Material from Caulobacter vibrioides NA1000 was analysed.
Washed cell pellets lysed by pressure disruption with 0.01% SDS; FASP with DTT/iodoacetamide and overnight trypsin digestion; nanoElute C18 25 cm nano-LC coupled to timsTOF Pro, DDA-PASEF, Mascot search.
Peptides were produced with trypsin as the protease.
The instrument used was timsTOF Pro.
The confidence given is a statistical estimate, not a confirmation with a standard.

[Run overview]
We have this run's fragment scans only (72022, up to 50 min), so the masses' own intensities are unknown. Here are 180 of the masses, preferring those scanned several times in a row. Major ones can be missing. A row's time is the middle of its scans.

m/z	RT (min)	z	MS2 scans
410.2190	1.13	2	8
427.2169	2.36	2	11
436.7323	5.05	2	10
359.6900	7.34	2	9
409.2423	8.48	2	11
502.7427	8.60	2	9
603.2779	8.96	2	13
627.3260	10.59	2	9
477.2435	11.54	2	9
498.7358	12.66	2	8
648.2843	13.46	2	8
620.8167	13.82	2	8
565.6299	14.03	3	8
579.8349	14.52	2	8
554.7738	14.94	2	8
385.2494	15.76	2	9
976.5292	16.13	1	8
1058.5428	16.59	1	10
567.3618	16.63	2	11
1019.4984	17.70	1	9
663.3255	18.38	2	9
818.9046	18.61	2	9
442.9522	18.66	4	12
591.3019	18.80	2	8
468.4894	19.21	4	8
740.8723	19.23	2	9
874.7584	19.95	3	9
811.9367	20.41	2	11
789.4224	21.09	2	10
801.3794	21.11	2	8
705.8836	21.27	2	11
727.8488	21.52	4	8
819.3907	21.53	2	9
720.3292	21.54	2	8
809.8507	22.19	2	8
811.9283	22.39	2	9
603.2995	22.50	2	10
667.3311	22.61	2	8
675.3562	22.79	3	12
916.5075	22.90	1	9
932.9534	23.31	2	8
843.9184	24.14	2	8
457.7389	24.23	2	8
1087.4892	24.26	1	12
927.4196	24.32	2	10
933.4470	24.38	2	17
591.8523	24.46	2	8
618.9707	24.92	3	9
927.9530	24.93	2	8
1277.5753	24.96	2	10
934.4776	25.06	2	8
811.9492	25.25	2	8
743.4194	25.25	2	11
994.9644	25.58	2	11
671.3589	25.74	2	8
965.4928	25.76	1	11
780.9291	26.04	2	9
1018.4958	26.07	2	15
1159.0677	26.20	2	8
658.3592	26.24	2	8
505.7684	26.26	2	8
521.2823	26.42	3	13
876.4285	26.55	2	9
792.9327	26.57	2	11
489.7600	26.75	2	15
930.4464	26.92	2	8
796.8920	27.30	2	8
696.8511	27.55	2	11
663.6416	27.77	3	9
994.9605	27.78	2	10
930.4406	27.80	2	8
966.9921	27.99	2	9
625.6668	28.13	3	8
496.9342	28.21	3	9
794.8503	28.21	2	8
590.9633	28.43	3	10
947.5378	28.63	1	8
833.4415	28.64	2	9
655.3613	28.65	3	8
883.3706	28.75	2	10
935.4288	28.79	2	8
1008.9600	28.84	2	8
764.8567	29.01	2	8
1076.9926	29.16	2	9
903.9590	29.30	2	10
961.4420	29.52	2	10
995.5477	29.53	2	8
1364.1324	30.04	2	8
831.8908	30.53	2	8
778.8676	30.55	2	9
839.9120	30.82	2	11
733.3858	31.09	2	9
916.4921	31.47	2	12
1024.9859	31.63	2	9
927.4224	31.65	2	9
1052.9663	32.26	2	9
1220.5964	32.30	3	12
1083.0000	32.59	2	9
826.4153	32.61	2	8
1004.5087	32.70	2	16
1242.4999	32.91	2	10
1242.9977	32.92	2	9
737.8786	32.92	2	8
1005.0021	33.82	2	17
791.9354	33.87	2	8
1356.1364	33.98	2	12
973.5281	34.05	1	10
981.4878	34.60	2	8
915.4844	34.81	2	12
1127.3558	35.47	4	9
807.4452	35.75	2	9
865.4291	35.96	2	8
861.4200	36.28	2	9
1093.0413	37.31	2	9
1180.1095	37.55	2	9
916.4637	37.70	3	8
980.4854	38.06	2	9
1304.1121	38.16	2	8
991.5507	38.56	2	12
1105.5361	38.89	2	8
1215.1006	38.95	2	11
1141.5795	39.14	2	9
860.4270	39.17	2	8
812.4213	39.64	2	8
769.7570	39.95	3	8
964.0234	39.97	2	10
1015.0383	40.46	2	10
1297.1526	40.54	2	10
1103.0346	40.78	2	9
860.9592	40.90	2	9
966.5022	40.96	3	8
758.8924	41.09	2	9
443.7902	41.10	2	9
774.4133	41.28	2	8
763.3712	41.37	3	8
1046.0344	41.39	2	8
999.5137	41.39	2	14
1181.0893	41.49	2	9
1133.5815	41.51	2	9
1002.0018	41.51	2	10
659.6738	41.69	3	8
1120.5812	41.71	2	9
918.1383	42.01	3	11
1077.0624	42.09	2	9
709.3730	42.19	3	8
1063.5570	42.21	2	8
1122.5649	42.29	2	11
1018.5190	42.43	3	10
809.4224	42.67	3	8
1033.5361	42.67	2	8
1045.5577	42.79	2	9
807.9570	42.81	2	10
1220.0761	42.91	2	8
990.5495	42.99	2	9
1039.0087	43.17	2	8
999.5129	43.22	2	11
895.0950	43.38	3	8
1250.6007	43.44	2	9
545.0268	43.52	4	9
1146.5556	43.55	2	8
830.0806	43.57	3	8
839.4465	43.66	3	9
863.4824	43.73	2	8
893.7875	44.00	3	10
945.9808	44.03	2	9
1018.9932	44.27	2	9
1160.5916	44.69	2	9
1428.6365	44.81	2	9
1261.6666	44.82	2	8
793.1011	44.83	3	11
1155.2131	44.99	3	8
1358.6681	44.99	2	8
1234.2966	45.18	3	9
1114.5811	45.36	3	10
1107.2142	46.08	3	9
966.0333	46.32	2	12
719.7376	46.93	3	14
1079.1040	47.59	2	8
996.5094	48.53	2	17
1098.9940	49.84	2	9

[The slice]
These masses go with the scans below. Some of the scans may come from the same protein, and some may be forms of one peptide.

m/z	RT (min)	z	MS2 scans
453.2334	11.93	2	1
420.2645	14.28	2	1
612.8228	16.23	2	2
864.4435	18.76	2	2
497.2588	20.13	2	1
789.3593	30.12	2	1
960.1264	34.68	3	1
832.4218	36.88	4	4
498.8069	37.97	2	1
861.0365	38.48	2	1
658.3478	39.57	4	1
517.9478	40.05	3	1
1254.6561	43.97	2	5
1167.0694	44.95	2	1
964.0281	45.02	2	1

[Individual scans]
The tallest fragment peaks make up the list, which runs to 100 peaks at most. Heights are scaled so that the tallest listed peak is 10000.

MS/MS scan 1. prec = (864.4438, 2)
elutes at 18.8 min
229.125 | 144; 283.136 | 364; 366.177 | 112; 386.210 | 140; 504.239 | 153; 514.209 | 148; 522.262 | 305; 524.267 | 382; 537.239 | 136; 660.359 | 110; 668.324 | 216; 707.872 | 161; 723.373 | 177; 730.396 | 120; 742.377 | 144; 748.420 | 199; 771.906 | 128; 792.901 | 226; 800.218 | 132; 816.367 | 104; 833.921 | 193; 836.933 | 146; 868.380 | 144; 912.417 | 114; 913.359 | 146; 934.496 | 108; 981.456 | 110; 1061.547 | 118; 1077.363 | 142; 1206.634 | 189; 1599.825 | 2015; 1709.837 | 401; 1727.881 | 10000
Fragment ions: 522.262 = y(4) | 723.373 = y(13)++ | 1599.825 = y(15) +PG | 283.136 = b(4) | 668.324 = b(8) | 981.456 = b(11) +QGQ | 1206.634 = b(13) +PK | 730.396 = y(6)-NH3 | 537.239 = b(7)-H2O
Peptide candidates:
#1 GAPGQGSIQGQPKPYSR | 0.90
From: peptidylprolyl isomerase (CCNA_01030, A0A0H3C5B3)

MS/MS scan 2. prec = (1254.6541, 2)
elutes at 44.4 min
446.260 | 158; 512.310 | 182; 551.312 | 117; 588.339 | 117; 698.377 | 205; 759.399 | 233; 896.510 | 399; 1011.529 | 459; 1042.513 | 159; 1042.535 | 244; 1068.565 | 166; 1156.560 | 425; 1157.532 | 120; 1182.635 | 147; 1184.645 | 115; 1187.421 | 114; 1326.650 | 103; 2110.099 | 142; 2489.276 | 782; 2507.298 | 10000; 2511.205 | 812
Fragment ions: no assignments
Peptide candidates: unassigned

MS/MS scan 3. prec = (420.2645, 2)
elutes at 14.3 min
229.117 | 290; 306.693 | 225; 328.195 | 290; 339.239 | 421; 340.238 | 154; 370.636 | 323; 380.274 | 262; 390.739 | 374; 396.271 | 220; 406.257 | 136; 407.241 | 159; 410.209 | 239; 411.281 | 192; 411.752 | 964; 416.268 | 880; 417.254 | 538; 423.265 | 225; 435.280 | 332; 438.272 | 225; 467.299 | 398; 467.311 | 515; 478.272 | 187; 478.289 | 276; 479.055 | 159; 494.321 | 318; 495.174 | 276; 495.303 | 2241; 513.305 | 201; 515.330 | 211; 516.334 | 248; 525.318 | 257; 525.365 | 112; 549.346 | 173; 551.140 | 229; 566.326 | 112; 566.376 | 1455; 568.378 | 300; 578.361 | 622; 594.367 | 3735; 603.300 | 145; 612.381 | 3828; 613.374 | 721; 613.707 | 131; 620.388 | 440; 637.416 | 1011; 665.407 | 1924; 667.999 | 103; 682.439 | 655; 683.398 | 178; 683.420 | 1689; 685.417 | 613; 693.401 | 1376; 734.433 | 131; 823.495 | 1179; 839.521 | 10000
Fragment ions: 416.268 = y(4) | 515.330 = y(5) +V | 612.381 = y(6) +P | 306.693 = y(6)++ | 683.420 = y(7) +A | 495.303 = b(5) | 594.367 = b(6) +V | 665.407 = b(7) +A | 328.195 = y(3)-NH3 | 406.257 = b(4)-H2O | 407.241 = b(4)-NH3 | 478.272 = b(5)-NH3 | 467.311 = a(5) | 566.376 = a(6) | 637.416 = a(7) | 411.752 = precursor-NH3++ | 839.521 = precursor | 438.272 = internal PVAVA
Peptide candidates:
#1 RAPVAVAR | 0.99
From: Phospholipase D (CCNA_00556, A0A0H3C739)

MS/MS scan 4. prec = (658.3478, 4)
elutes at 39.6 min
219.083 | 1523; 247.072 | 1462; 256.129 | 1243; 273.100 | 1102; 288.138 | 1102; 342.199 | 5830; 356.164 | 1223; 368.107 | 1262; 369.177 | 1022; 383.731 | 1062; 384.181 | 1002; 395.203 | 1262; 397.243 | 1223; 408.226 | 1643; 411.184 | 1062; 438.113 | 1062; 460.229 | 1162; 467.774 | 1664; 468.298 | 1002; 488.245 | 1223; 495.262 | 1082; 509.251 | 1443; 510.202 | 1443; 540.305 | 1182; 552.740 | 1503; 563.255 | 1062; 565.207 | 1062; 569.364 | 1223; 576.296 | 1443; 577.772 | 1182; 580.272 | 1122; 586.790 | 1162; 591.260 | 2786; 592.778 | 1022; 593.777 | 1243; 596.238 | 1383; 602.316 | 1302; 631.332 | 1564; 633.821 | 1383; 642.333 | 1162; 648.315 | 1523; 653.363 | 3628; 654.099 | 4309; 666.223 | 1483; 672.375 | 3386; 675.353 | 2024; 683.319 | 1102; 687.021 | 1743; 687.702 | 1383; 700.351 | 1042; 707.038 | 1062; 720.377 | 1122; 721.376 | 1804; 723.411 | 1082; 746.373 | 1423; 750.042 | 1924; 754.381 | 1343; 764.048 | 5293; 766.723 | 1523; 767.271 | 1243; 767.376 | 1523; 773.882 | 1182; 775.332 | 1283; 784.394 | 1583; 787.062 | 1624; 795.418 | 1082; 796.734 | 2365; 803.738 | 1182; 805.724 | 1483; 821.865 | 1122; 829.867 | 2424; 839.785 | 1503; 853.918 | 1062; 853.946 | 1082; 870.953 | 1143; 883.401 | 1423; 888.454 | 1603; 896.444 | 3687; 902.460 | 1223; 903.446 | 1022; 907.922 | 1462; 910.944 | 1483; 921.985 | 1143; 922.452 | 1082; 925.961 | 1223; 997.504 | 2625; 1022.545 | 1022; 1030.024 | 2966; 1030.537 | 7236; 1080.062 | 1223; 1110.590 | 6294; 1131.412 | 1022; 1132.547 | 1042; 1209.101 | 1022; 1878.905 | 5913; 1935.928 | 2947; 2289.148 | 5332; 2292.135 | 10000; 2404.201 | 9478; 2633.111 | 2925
Fragment ions: 488.245 = y(4) | 672.375 = y(6) +AL | 896.444 = y(8) +SH | 997.504 = y(9) +T | 1110.590 = y(10) +L | 1030.024 = y(18)++ | 687.021 = y(18)+++ | 2289.148 = y(20) +MV | 2404.201 = y(21) +D | 342.199 = b(3) +LID | 384.181 = y(3)-NH3 | 902.460 = b(16)-H2O++ | 654.099 = precursor-NH3++++ | 288.138 = internal MVG
Peptide candidates:
#1 LIDMVGEQLRDHILTSHALSPER | 0.90
From: DUF2336 domain-containing protein (CCNA_02408, A0A0H3CC06)

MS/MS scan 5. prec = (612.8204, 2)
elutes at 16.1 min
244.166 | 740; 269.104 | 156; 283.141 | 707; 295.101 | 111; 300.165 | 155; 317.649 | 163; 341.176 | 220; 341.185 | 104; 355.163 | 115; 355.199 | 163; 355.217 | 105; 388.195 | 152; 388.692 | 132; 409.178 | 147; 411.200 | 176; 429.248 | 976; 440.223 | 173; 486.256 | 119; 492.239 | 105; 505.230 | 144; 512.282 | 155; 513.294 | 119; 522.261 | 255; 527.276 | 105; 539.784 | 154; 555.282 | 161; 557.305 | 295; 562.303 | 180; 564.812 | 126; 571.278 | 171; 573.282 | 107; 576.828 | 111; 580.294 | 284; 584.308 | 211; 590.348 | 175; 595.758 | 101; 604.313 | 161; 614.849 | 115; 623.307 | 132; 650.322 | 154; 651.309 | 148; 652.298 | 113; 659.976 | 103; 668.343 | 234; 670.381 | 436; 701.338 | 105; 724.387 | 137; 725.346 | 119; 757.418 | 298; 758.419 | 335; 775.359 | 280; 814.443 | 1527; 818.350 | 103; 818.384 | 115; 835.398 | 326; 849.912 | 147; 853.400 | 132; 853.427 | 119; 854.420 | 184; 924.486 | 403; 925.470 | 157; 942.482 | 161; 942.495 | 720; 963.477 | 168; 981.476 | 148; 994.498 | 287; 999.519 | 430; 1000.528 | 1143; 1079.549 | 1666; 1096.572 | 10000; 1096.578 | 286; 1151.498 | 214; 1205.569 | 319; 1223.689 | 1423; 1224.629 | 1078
Compared with scan 1, this peptide measures about 503.25 Da lighter. Recurring here: scan 1's b(4) and b(11). Moved by the same mass: that scan's y(15) to 1096.572 (y(11) here).
Fragment ions: 244.166 = y(2) +PK | 429.248 = y(4) +GQ | 557.305 = y(5) +Q | 670.381 = y(6) +I | 757.418 = y(7) +S | 814.443 = y(8) +G | 942.495 = y(9) +Q | 999.519 = y(10) +G | 1096.572 = y(11) +P | 584.308 = y(12)++ +A | 283.141 = b(4) | 411.200 = b(5) +Q | 668.343 = b(8) +GSI | 853.427 = b(10) +QG | 981.476 = b(11) +Q | 355.199 = y(3)-NH3 | 924.486 = y(9)-H2O | 925.470 = y(9)-NH3 | 1079.549 = y(11)-NH3 | 539.784 = y(11)-H2O++ | 650.322 = b(8)-H2O | 651.309 = b(8)-NH3 | 835.398 = b(10)-H2O | 963.477 = b(11)-H2O | 604.313 = precursor-NH3++ | 1224.629 = precursor
Peptide candidates:
#1 GAPGQGSIQGQPK | 0.99
From: peptidylprolyl isomerase (CCNA_01030, A0A0H3C5B3)

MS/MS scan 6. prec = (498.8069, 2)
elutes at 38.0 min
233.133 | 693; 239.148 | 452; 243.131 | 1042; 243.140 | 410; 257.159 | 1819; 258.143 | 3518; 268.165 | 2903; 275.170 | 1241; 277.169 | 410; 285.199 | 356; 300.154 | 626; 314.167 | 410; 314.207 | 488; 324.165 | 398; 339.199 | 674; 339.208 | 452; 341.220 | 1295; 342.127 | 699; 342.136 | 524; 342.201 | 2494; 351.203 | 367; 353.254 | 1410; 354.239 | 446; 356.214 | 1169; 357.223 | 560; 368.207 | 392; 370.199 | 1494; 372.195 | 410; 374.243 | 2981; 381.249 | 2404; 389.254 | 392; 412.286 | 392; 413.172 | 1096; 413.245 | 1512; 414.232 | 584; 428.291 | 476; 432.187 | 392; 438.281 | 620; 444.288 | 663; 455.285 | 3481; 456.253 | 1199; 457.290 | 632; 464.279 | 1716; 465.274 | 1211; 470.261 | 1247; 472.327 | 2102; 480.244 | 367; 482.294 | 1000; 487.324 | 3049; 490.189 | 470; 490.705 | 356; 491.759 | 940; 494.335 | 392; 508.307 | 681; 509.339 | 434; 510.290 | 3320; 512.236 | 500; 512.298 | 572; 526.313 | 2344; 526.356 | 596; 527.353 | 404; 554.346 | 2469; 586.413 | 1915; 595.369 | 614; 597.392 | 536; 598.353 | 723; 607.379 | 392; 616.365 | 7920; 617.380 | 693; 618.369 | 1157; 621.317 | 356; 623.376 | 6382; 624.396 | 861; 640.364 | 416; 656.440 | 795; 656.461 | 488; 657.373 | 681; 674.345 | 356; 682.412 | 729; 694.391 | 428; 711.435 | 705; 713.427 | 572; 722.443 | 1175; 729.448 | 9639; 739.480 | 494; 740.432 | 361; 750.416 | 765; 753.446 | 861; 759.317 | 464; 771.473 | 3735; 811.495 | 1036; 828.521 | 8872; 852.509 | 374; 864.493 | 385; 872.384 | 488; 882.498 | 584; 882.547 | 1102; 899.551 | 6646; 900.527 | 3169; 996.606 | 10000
Fragment ions: 275.170 = y(2) +QK | 374.243 = y(3) +V | 487.324 = y(4) +L | 616.365 = y(5) +E | 729.448 = y(6) +L | 828.521 = y(7) +V | 899.551 = y(8) +A | 268.165 = b(3) +PAV | 381.249 = b(4) +L | 510.290 = b(5) +E | 623.376 = b(6) +L | 722.443 = b(7) +V | 257.159 = y(2)-H2O | 258.143 = y(2)-NH3 | 598.353 = y(5)-H2O | 711.435 = y(6)-H2O | 811.495 = y(7)-NH3 | 353.254 = a(4) | 482.294 = a(5) | 996.606 = precursor | 243.131 = internal LE | 341.220 = internal LVQ | 342.201 = internal VLE | 455.285 = internal VLEL | 470.261 = internal ELVQ
Peptide candidates:
#1 PAVLELVQK | 0.99
From: Outer membrane protein (CCNA_01956, A0A0H3C8M2)

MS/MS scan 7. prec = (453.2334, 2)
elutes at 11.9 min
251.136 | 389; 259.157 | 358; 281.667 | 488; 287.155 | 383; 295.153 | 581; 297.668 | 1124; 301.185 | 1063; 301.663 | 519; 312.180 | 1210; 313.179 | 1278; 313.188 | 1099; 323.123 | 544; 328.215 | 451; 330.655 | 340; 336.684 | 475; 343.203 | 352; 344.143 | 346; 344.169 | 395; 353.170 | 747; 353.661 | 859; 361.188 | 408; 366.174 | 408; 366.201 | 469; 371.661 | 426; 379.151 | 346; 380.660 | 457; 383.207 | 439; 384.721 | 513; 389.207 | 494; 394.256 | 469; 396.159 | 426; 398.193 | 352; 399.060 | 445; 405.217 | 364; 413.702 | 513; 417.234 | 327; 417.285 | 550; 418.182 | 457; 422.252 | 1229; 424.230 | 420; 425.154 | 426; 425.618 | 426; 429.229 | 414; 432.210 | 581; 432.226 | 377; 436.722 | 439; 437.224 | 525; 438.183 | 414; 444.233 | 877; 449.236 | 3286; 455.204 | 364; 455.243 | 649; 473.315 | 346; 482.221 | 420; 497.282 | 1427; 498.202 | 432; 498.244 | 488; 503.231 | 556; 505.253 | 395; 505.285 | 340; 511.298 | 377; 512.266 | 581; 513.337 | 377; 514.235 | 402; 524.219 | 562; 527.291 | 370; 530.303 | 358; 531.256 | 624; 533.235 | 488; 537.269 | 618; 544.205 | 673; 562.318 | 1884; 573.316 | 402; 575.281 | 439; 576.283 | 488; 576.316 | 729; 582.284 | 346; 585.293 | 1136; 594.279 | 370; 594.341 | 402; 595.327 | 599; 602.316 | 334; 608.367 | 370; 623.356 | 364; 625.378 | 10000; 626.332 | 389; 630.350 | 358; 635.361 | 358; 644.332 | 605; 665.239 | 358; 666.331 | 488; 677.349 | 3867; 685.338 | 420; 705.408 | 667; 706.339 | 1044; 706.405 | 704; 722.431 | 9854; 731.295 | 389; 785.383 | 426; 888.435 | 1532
Fragment ions: 312.180 = y(2) +HR | 449.236 = y(3) +H | 562.318 = y(4) +L | 281.667 = y(4)++ | 677.349 = y(5) +D | 344.143 = b(3) +EVD | 594.279 = b(5) +LH | 366.174 = b(6)++ +H | 295.153 = y(2)-NH3 | 432.210 = y(3)-NH3 | 576.283 = b(5)-H2O | 444.233 = precursor-H2O++
Peptide candidates:
#1 EVDLHHR | 0.99
From: Phospholipase D (CCNA_00556, A0A0H3C739)

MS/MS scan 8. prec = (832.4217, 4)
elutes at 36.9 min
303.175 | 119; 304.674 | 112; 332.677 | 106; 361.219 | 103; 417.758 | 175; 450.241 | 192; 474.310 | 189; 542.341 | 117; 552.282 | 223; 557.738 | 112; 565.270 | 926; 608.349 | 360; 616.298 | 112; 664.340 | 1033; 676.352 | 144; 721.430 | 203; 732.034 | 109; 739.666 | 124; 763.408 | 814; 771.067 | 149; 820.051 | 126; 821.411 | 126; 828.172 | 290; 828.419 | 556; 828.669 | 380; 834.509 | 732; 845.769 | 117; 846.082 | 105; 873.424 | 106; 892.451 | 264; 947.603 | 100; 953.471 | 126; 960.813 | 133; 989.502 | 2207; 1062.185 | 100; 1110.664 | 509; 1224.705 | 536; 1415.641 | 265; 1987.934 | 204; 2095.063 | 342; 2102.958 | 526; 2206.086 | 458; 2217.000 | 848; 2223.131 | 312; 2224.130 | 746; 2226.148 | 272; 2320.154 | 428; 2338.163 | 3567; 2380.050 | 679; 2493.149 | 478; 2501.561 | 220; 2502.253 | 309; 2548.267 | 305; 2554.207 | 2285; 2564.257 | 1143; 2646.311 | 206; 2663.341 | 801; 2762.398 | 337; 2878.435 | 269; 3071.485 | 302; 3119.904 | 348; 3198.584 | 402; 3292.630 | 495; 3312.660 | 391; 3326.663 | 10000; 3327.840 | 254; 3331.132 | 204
Fragment ions: no assignments
Peptide candidates: not identified
Seems to contain ions of: KQLTHLLIYNNGEHPHQAQNPEVVDFAGR/4 at m/z 832.17, with 303.175 = y(3) | 565.270 = y(5) | 608.349 = b(5) | 664.340 = y(6) | 721.430 = b(6) | 763.408 = y(7) | 892.451 = y(8) | 947.603 = b(8) | 989.502 = y(9) | 1110.664 = b(9) | 1224.705 = b(10) | 1987.934 = y(18) | 2223.131 = b(19)

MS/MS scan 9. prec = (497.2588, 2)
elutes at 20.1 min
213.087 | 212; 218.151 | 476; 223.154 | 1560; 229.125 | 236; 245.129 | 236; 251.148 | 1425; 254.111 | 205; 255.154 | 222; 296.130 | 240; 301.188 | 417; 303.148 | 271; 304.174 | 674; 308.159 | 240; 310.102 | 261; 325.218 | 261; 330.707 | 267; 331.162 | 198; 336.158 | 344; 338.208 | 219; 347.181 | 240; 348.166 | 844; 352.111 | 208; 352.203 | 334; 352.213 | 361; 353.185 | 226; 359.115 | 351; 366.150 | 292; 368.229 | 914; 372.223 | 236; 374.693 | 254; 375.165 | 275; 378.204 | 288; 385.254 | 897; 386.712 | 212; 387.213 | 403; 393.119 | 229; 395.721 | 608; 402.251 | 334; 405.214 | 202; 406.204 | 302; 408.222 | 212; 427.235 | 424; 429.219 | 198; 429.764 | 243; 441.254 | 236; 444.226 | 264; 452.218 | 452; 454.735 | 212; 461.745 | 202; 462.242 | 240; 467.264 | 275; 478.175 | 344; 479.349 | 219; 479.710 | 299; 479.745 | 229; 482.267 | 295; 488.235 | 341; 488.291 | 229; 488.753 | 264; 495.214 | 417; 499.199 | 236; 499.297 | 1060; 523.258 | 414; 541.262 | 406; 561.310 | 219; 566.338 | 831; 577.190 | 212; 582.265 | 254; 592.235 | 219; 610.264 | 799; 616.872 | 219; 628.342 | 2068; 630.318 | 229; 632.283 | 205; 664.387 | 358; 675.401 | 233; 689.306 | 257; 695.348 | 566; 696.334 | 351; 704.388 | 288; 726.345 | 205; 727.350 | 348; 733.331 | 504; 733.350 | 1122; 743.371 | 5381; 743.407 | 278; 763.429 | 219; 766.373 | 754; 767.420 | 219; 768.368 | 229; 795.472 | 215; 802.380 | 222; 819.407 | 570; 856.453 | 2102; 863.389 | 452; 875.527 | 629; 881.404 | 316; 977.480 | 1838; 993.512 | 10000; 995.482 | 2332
Fragment ions: 385.254 = y(3) +PLR | 499.297 = y(4) +N | 628.342 = y(5) +E | 743.371 = y(6) +D | 856.453 = y(7) +L | 251.148 = b(2) +HL | 495.214 = b(4) +DE | 819.407 = b(7) +NPL | 368.229 = y(3)-NH3 | 482.267 = y(4)-NH3 | 726.345 = y(6)-NH3 | 348.166 = b(3)-H2O | 592.235 = b(5)-NH3 | 296.130 = b(5)-H2O++ | 802.380 = b(7)-NH3 | 223.154 = a(2) | 488.753 = precursor-NH3++ | 993.512 = precursor
Peptide candidates:
#1 HLDENPLR | 0.99
From: Phospholipase D (CCNA_00556, A0A0H3C739)

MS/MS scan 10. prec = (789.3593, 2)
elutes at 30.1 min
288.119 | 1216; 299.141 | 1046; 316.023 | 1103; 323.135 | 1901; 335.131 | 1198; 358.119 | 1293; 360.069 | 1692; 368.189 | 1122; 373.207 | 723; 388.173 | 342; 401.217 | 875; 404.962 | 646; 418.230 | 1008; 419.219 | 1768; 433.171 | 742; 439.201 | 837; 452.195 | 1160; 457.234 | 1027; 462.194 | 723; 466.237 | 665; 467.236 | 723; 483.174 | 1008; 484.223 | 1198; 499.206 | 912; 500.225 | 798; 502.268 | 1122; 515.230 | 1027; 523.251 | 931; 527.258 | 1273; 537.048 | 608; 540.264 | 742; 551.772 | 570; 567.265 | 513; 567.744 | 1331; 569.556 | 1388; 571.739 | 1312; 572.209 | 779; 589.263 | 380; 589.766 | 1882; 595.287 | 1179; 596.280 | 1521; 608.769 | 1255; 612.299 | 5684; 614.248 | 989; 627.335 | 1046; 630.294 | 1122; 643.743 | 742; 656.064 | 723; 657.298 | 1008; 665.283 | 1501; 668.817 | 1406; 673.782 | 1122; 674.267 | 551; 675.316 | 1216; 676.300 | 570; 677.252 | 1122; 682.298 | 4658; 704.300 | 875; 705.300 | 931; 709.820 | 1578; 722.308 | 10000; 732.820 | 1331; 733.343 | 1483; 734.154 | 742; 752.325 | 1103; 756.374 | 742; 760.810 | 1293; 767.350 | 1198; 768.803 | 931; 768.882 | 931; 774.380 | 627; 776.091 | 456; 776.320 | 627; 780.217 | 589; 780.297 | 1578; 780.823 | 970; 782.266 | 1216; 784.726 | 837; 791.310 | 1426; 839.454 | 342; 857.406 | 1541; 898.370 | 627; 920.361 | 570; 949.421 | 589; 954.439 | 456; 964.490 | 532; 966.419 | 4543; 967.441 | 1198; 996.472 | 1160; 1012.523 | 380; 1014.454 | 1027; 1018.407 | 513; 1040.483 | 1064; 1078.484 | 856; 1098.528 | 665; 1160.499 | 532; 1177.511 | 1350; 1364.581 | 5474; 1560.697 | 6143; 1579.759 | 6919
Fragment ions: no assignments
Peptide candidates: none found

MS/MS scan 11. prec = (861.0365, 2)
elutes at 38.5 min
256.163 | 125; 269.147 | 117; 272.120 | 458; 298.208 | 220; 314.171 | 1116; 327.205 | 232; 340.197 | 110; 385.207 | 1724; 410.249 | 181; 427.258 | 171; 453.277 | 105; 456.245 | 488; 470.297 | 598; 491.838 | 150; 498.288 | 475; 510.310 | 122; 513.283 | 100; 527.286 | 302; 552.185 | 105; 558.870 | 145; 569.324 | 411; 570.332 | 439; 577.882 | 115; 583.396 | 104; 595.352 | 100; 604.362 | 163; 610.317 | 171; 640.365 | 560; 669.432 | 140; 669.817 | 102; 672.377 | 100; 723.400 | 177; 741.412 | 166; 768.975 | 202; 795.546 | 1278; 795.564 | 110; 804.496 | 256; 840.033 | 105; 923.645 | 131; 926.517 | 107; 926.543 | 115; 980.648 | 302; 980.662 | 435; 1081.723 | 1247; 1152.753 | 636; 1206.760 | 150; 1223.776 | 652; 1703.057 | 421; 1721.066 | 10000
Fragment ions: 795.546 = y(7) | 923.645 = y(8) +K | 980.662 = y(9) +G | 1081.723 = y(10) +T | 1152.753 = y(11) +A | 1223.776 = y(12) +A | 768.975 = y(15)++ +EAI | 804.496 = y(16)++ +A | 314.171 = b(3) +LAE | 385.207 = b(4) +A | 498.288 = b(5) +I | 569.324 = b(6) +A | 640.365 = b(7) +A | 741.412 = b(8) +T | 926.543 = b(10) +GK | 1206.760 = y(12)-NH3 | 723.400 = b(8)-H2O | 470.297 = a(5) | 1721.066 = precursor | 327.205 = internal AIAA
Peptide candidates:
#1 LAEAIAATGKPVVVLLR | 0.99
From: beta-glucosidase (CCNA_01162, A0A0H3C5R6)

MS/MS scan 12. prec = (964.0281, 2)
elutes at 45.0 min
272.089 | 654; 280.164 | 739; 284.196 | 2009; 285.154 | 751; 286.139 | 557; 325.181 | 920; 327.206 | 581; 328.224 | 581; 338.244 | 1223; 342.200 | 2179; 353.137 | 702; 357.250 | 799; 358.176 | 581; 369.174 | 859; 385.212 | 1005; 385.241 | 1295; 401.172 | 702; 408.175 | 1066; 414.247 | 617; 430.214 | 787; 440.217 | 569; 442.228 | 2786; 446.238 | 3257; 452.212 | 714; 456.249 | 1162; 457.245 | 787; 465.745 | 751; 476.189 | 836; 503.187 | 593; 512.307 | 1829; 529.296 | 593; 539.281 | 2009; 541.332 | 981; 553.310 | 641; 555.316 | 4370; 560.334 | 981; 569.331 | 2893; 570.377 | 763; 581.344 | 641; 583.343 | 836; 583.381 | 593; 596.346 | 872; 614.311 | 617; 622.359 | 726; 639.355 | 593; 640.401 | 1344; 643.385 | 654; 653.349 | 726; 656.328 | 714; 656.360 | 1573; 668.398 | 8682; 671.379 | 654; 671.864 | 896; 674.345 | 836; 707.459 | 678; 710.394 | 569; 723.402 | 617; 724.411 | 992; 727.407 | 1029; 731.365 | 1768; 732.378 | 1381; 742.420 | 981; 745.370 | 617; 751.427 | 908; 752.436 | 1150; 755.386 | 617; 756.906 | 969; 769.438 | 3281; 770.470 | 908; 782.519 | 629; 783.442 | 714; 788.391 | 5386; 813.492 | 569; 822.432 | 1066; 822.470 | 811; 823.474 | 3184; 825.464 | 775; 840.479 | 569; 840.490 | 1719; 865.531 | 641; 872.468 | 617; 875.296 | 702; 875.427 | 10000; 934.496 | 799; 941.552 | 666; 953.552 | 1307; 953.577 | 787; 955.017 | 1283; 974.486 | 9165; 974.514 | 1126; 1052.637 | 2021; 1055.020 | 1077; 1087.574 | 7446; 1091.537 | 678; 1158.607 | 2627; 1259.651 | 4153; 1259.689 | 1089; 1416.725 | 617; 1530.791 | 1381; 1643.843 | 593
Fragment ions: 446.238 = y(4) | 674.345 = y(6) +DI | 731.365 = y(7) +G | 788.391 = y(8) +G | 875.427 = y(9) +S | 974.486 = y(10) +V | 1087.574 = y(11) +L | 1158.607 = y(12) +A | 1259.651 = y(13) +T | 1530.791 = y(16) +DGV | 1643.843 = y(17) +I | 822.432 = y(17)++ | 284.196 = b(3) +AVI | 512.307 = b(5) +ID | 569.331 = b(6) +G | 668.398 = b(7) +V | 769.438 = b(8) +T | 840.479 = b(9) +A | 953.577 = b(10) +L | 1052.637 = b(11) +V | 656.328 = y(6)-H2O | 751.427 = b(8)-H2O | 822.470 = b(9)-H2O | 541.332 = a(6) | 640.401 = a(7) | 955.017 = precursor-H2O++ | 286.139 = internal IDG | 342.200 = internal IID | 385.241 = internal VTAL
Peptide candidates:
#1 AVIIDGVTALVSGGDIGVDR | 0.99
From: Phospholipase D (CCNA_00556, A0A0H3C739)

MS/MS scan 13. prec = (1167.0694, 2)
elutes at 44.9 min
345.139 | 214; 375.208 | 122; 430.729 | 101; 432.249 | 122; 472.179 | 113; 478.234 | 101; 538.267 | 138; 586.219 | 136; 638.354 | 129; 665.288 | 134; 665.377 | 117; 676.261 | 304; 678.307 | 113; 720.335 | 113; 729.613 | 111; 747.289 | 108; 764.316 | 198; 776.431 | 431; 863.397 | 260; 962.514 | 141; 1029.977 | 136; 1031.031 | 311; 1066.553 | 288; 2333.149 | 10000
Fragment ions: 776.431 = y(7) | 345.139 = b(4) | 764.316 = b(8) | 863.397 = b(9) +V | 676.261 = b(7)-NH3 | 747.289 = b(8)-NH3 | 2333.149 = precursor
Peptide candidates:
#1 SDAAQGYAVFGYVVEGMDVVKK | 0.60
From: peptidylprolyl isomerase (CCNA_01030, A0A0H3C5B3), if the peptide is right

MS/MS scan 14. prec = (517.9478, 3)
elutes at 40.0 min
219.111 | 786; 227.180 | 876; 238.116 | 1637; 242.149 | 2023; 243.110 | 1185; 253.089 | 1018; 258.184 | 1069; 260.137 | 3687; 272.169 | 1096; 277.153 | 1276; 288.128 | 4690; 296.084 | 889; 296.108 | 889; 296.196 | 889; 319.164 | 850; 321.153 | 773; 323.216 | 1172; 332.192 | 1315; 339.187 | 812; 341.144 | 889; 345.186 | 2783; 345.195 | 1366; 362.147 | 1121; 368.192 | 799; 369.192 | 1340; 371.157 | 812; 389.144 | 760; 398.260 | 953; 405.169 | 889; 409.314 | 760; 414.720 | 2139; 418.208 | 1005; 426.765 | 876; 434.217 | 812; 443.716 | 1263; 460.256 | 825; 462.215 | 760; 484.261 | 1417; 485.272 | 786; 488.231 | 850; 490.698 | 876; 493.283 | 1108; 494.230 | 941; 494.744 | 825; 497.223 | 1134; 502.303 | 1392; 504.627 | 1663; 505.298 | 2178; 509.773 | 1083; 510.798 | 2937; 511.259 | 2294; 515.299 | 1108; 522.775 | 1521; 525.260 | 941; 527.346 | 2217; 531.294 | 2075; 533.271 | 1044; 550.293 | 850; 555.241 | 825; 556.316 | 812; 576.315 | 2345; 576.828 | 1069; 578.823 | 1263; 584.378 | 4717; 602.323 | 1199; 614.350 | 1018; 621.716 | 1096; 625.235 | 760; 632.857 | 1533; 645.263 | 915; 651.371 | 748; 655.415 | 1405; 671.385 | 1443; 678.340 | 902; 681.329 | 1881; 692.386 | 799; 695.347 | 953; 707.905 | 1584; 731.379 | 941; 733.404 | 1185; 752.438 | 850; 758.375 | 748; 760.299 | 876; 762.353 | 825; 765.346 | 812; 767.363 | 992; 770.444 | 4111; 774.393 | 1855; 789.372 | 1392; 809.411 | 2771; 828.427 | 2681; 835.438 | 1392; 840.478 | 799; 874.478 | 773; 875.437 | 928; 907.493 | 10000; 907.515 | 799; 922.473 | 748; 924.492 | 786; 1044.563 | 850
Fragment ions: 527.346 = y(5) | 584.378 = y(6) +G | 655.415 = y(7) +A | 770.444 = y(8) +D | 907.493 = y(9) +H | 510.798 = y(10)++ +I | 576.315 = y(11)++ +M | 632.857 = y(12)++ +L | 752.438 = y(8)-H2O | 260.137 = a(2) | 341.144 = internal DAGP
Peptide candidates:
#1 TWLMIHDAGPLGLK | 0.99
From: DUF2336 domain-containing protein (CCNA_02408, A0A0H3CC06)

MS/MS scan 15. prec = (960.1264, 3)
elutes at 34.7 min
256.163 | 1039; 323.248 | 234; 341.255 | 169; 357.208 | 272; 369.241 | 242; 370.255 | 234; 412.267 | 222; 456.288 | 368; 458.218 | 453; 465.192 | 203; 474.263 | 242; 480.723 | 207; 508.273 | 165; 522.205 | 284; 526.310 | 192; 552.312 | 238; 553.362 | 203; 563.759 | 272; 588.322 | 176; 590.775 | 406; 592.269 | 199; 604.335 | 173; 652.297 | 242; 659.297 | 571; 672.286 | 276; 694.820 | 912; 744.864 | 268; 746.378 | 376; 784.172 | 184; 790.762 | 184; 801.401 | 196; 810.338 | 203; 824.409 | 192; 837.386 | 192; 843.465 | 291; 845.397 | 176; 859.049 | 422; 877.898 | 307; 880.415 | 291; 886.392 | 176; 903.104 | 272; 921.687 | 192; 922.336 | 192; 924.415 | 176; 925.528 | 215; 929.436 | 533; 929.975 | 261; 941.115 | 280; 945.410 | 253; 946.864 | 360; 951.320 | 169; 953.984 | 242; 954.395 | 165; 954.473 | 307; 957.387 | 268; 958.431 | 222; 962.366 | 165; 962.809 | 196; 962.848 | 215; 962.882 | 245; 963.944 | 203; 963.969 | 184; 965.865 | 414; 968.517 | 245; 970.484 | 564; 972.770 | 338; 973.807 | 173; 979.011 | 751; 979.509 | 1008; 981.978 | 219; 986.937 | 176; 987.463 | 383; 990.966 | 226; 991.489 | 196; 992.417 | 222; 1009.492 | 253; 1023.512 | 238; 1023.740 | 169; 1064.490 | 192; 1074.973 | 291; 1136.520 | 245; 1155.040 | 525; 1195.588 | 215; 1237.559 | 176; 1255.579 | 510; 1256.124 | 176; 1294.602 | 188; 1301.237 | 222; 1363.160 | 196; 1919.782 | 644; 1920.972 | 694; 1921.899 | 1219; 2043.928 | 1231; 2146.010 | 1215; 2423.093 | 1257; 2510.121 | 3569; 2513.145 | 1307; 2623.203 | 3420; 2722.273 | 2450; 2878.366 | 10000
Fragment ions: 588.322 = y(5) | 480.723 = y(9)++ | 590.775 = y(11)++ +GY | 659.297 = y(12)++ +H | 694.820 = y(13)++ +A | 929.436 = y(17)++ | 2043.928 = y(19) +AD | 2423.093 = y(22) +DYT | 2510.121 = y(23) +S | 1255.579 = y(23)++ | 2623.203 = y(24) +I | 2722.273 = y(25) +V | 941.115 = y(26)+++ +V | 256.163 = b(3) +GVV | 456.288 = b(5) +IS | 1064.490 = y(20)-NH3++ | 2878.366 = precursor
Peptide candidates:
#1 GVVISDYTADQELVAHGYAADDRDAAR | 0.90
From: beta-glucosidase (CCNA_01162, A0A0H3C5R6)

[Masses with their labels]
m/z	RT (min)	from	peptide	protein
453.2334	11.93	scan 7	EVDLHHR	Phospholipase D (A0A0H3C739)
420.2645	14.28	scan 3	RAPVAVAR	Phospholipase D (A0A0H3C739)
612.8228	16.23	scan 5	GAPGQGSIQGQPK	peptidylprolyl isomerase (A0A0H3C5B3)
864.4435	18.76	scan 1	GAPGQGSIQGQPKPYSR	peptidylprolyl isomerase (A0A0H3C5B3)
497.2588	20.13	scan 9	HLDENPLR	Phospholipase D (A0A0H3C739)
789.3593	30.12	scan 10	not assigned	-
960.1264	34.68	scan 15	GVVISDYTADQELVAHGYAADDRDAAR	beta-glucosidase (A0A0H3C5R6)
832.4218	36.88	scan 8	not assigned	-
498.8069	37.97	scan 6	PAVLELVQK	Outer membrane protein (A0A0H3C8M2)
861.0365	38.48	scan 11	LAEAIAATGKPVVVLLR	beta-glucosidase (A0A0H3C5R6)
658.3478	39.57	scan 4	LIDMVGEQLRDHILTSHALSPER	DUF2336 domain-containing protein (A0A0H3CC06)
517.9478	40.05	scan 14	TWLMIHDAGPLGLK	DUF2336 domain-containing protein (A0A0H3CC06)
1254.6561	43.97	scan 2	not assigned	-
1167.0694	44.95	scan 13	SDAAQGYAVFGYVVEGMDVVKK (uncertain)	peptidylprolyl isomerase (A0A0H3C5B3), if the peptide is right
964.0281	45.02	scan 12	AVIIDGVTALVSGGDIGVDR	Phospholipase D (A0A0H3C739)

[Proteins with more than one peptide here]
- Scans 1 and 5: 2 peptides of peptidylprolyl isomerase (CCNA_01030, A0A0H3C5B3). These scans cover residues 83-99 of its 205 residues. Scan 13 may belong here too.
- Scans 3, 7, 9 and 12: 4 peptides of Phospholipase D (CCNA_00556, A0A0H3C739). These scans cover residues 144-163, 169-176, 239-246 and 333-339 of its 505 residues.
- Scans 4 and 14: 2 peptides of DUF2336 domain-containing protein (CCNA_02408, A0A0H3CC06). These scans cover residues 194-216 and 287-300 of its 377 residues.
- Scans 11 and 15: 2 peptides of beta-glucosidase (CCNA_01162, A0A0H3C5R6). These scans cover residues 299-325 and 530-546 of its 767 residues.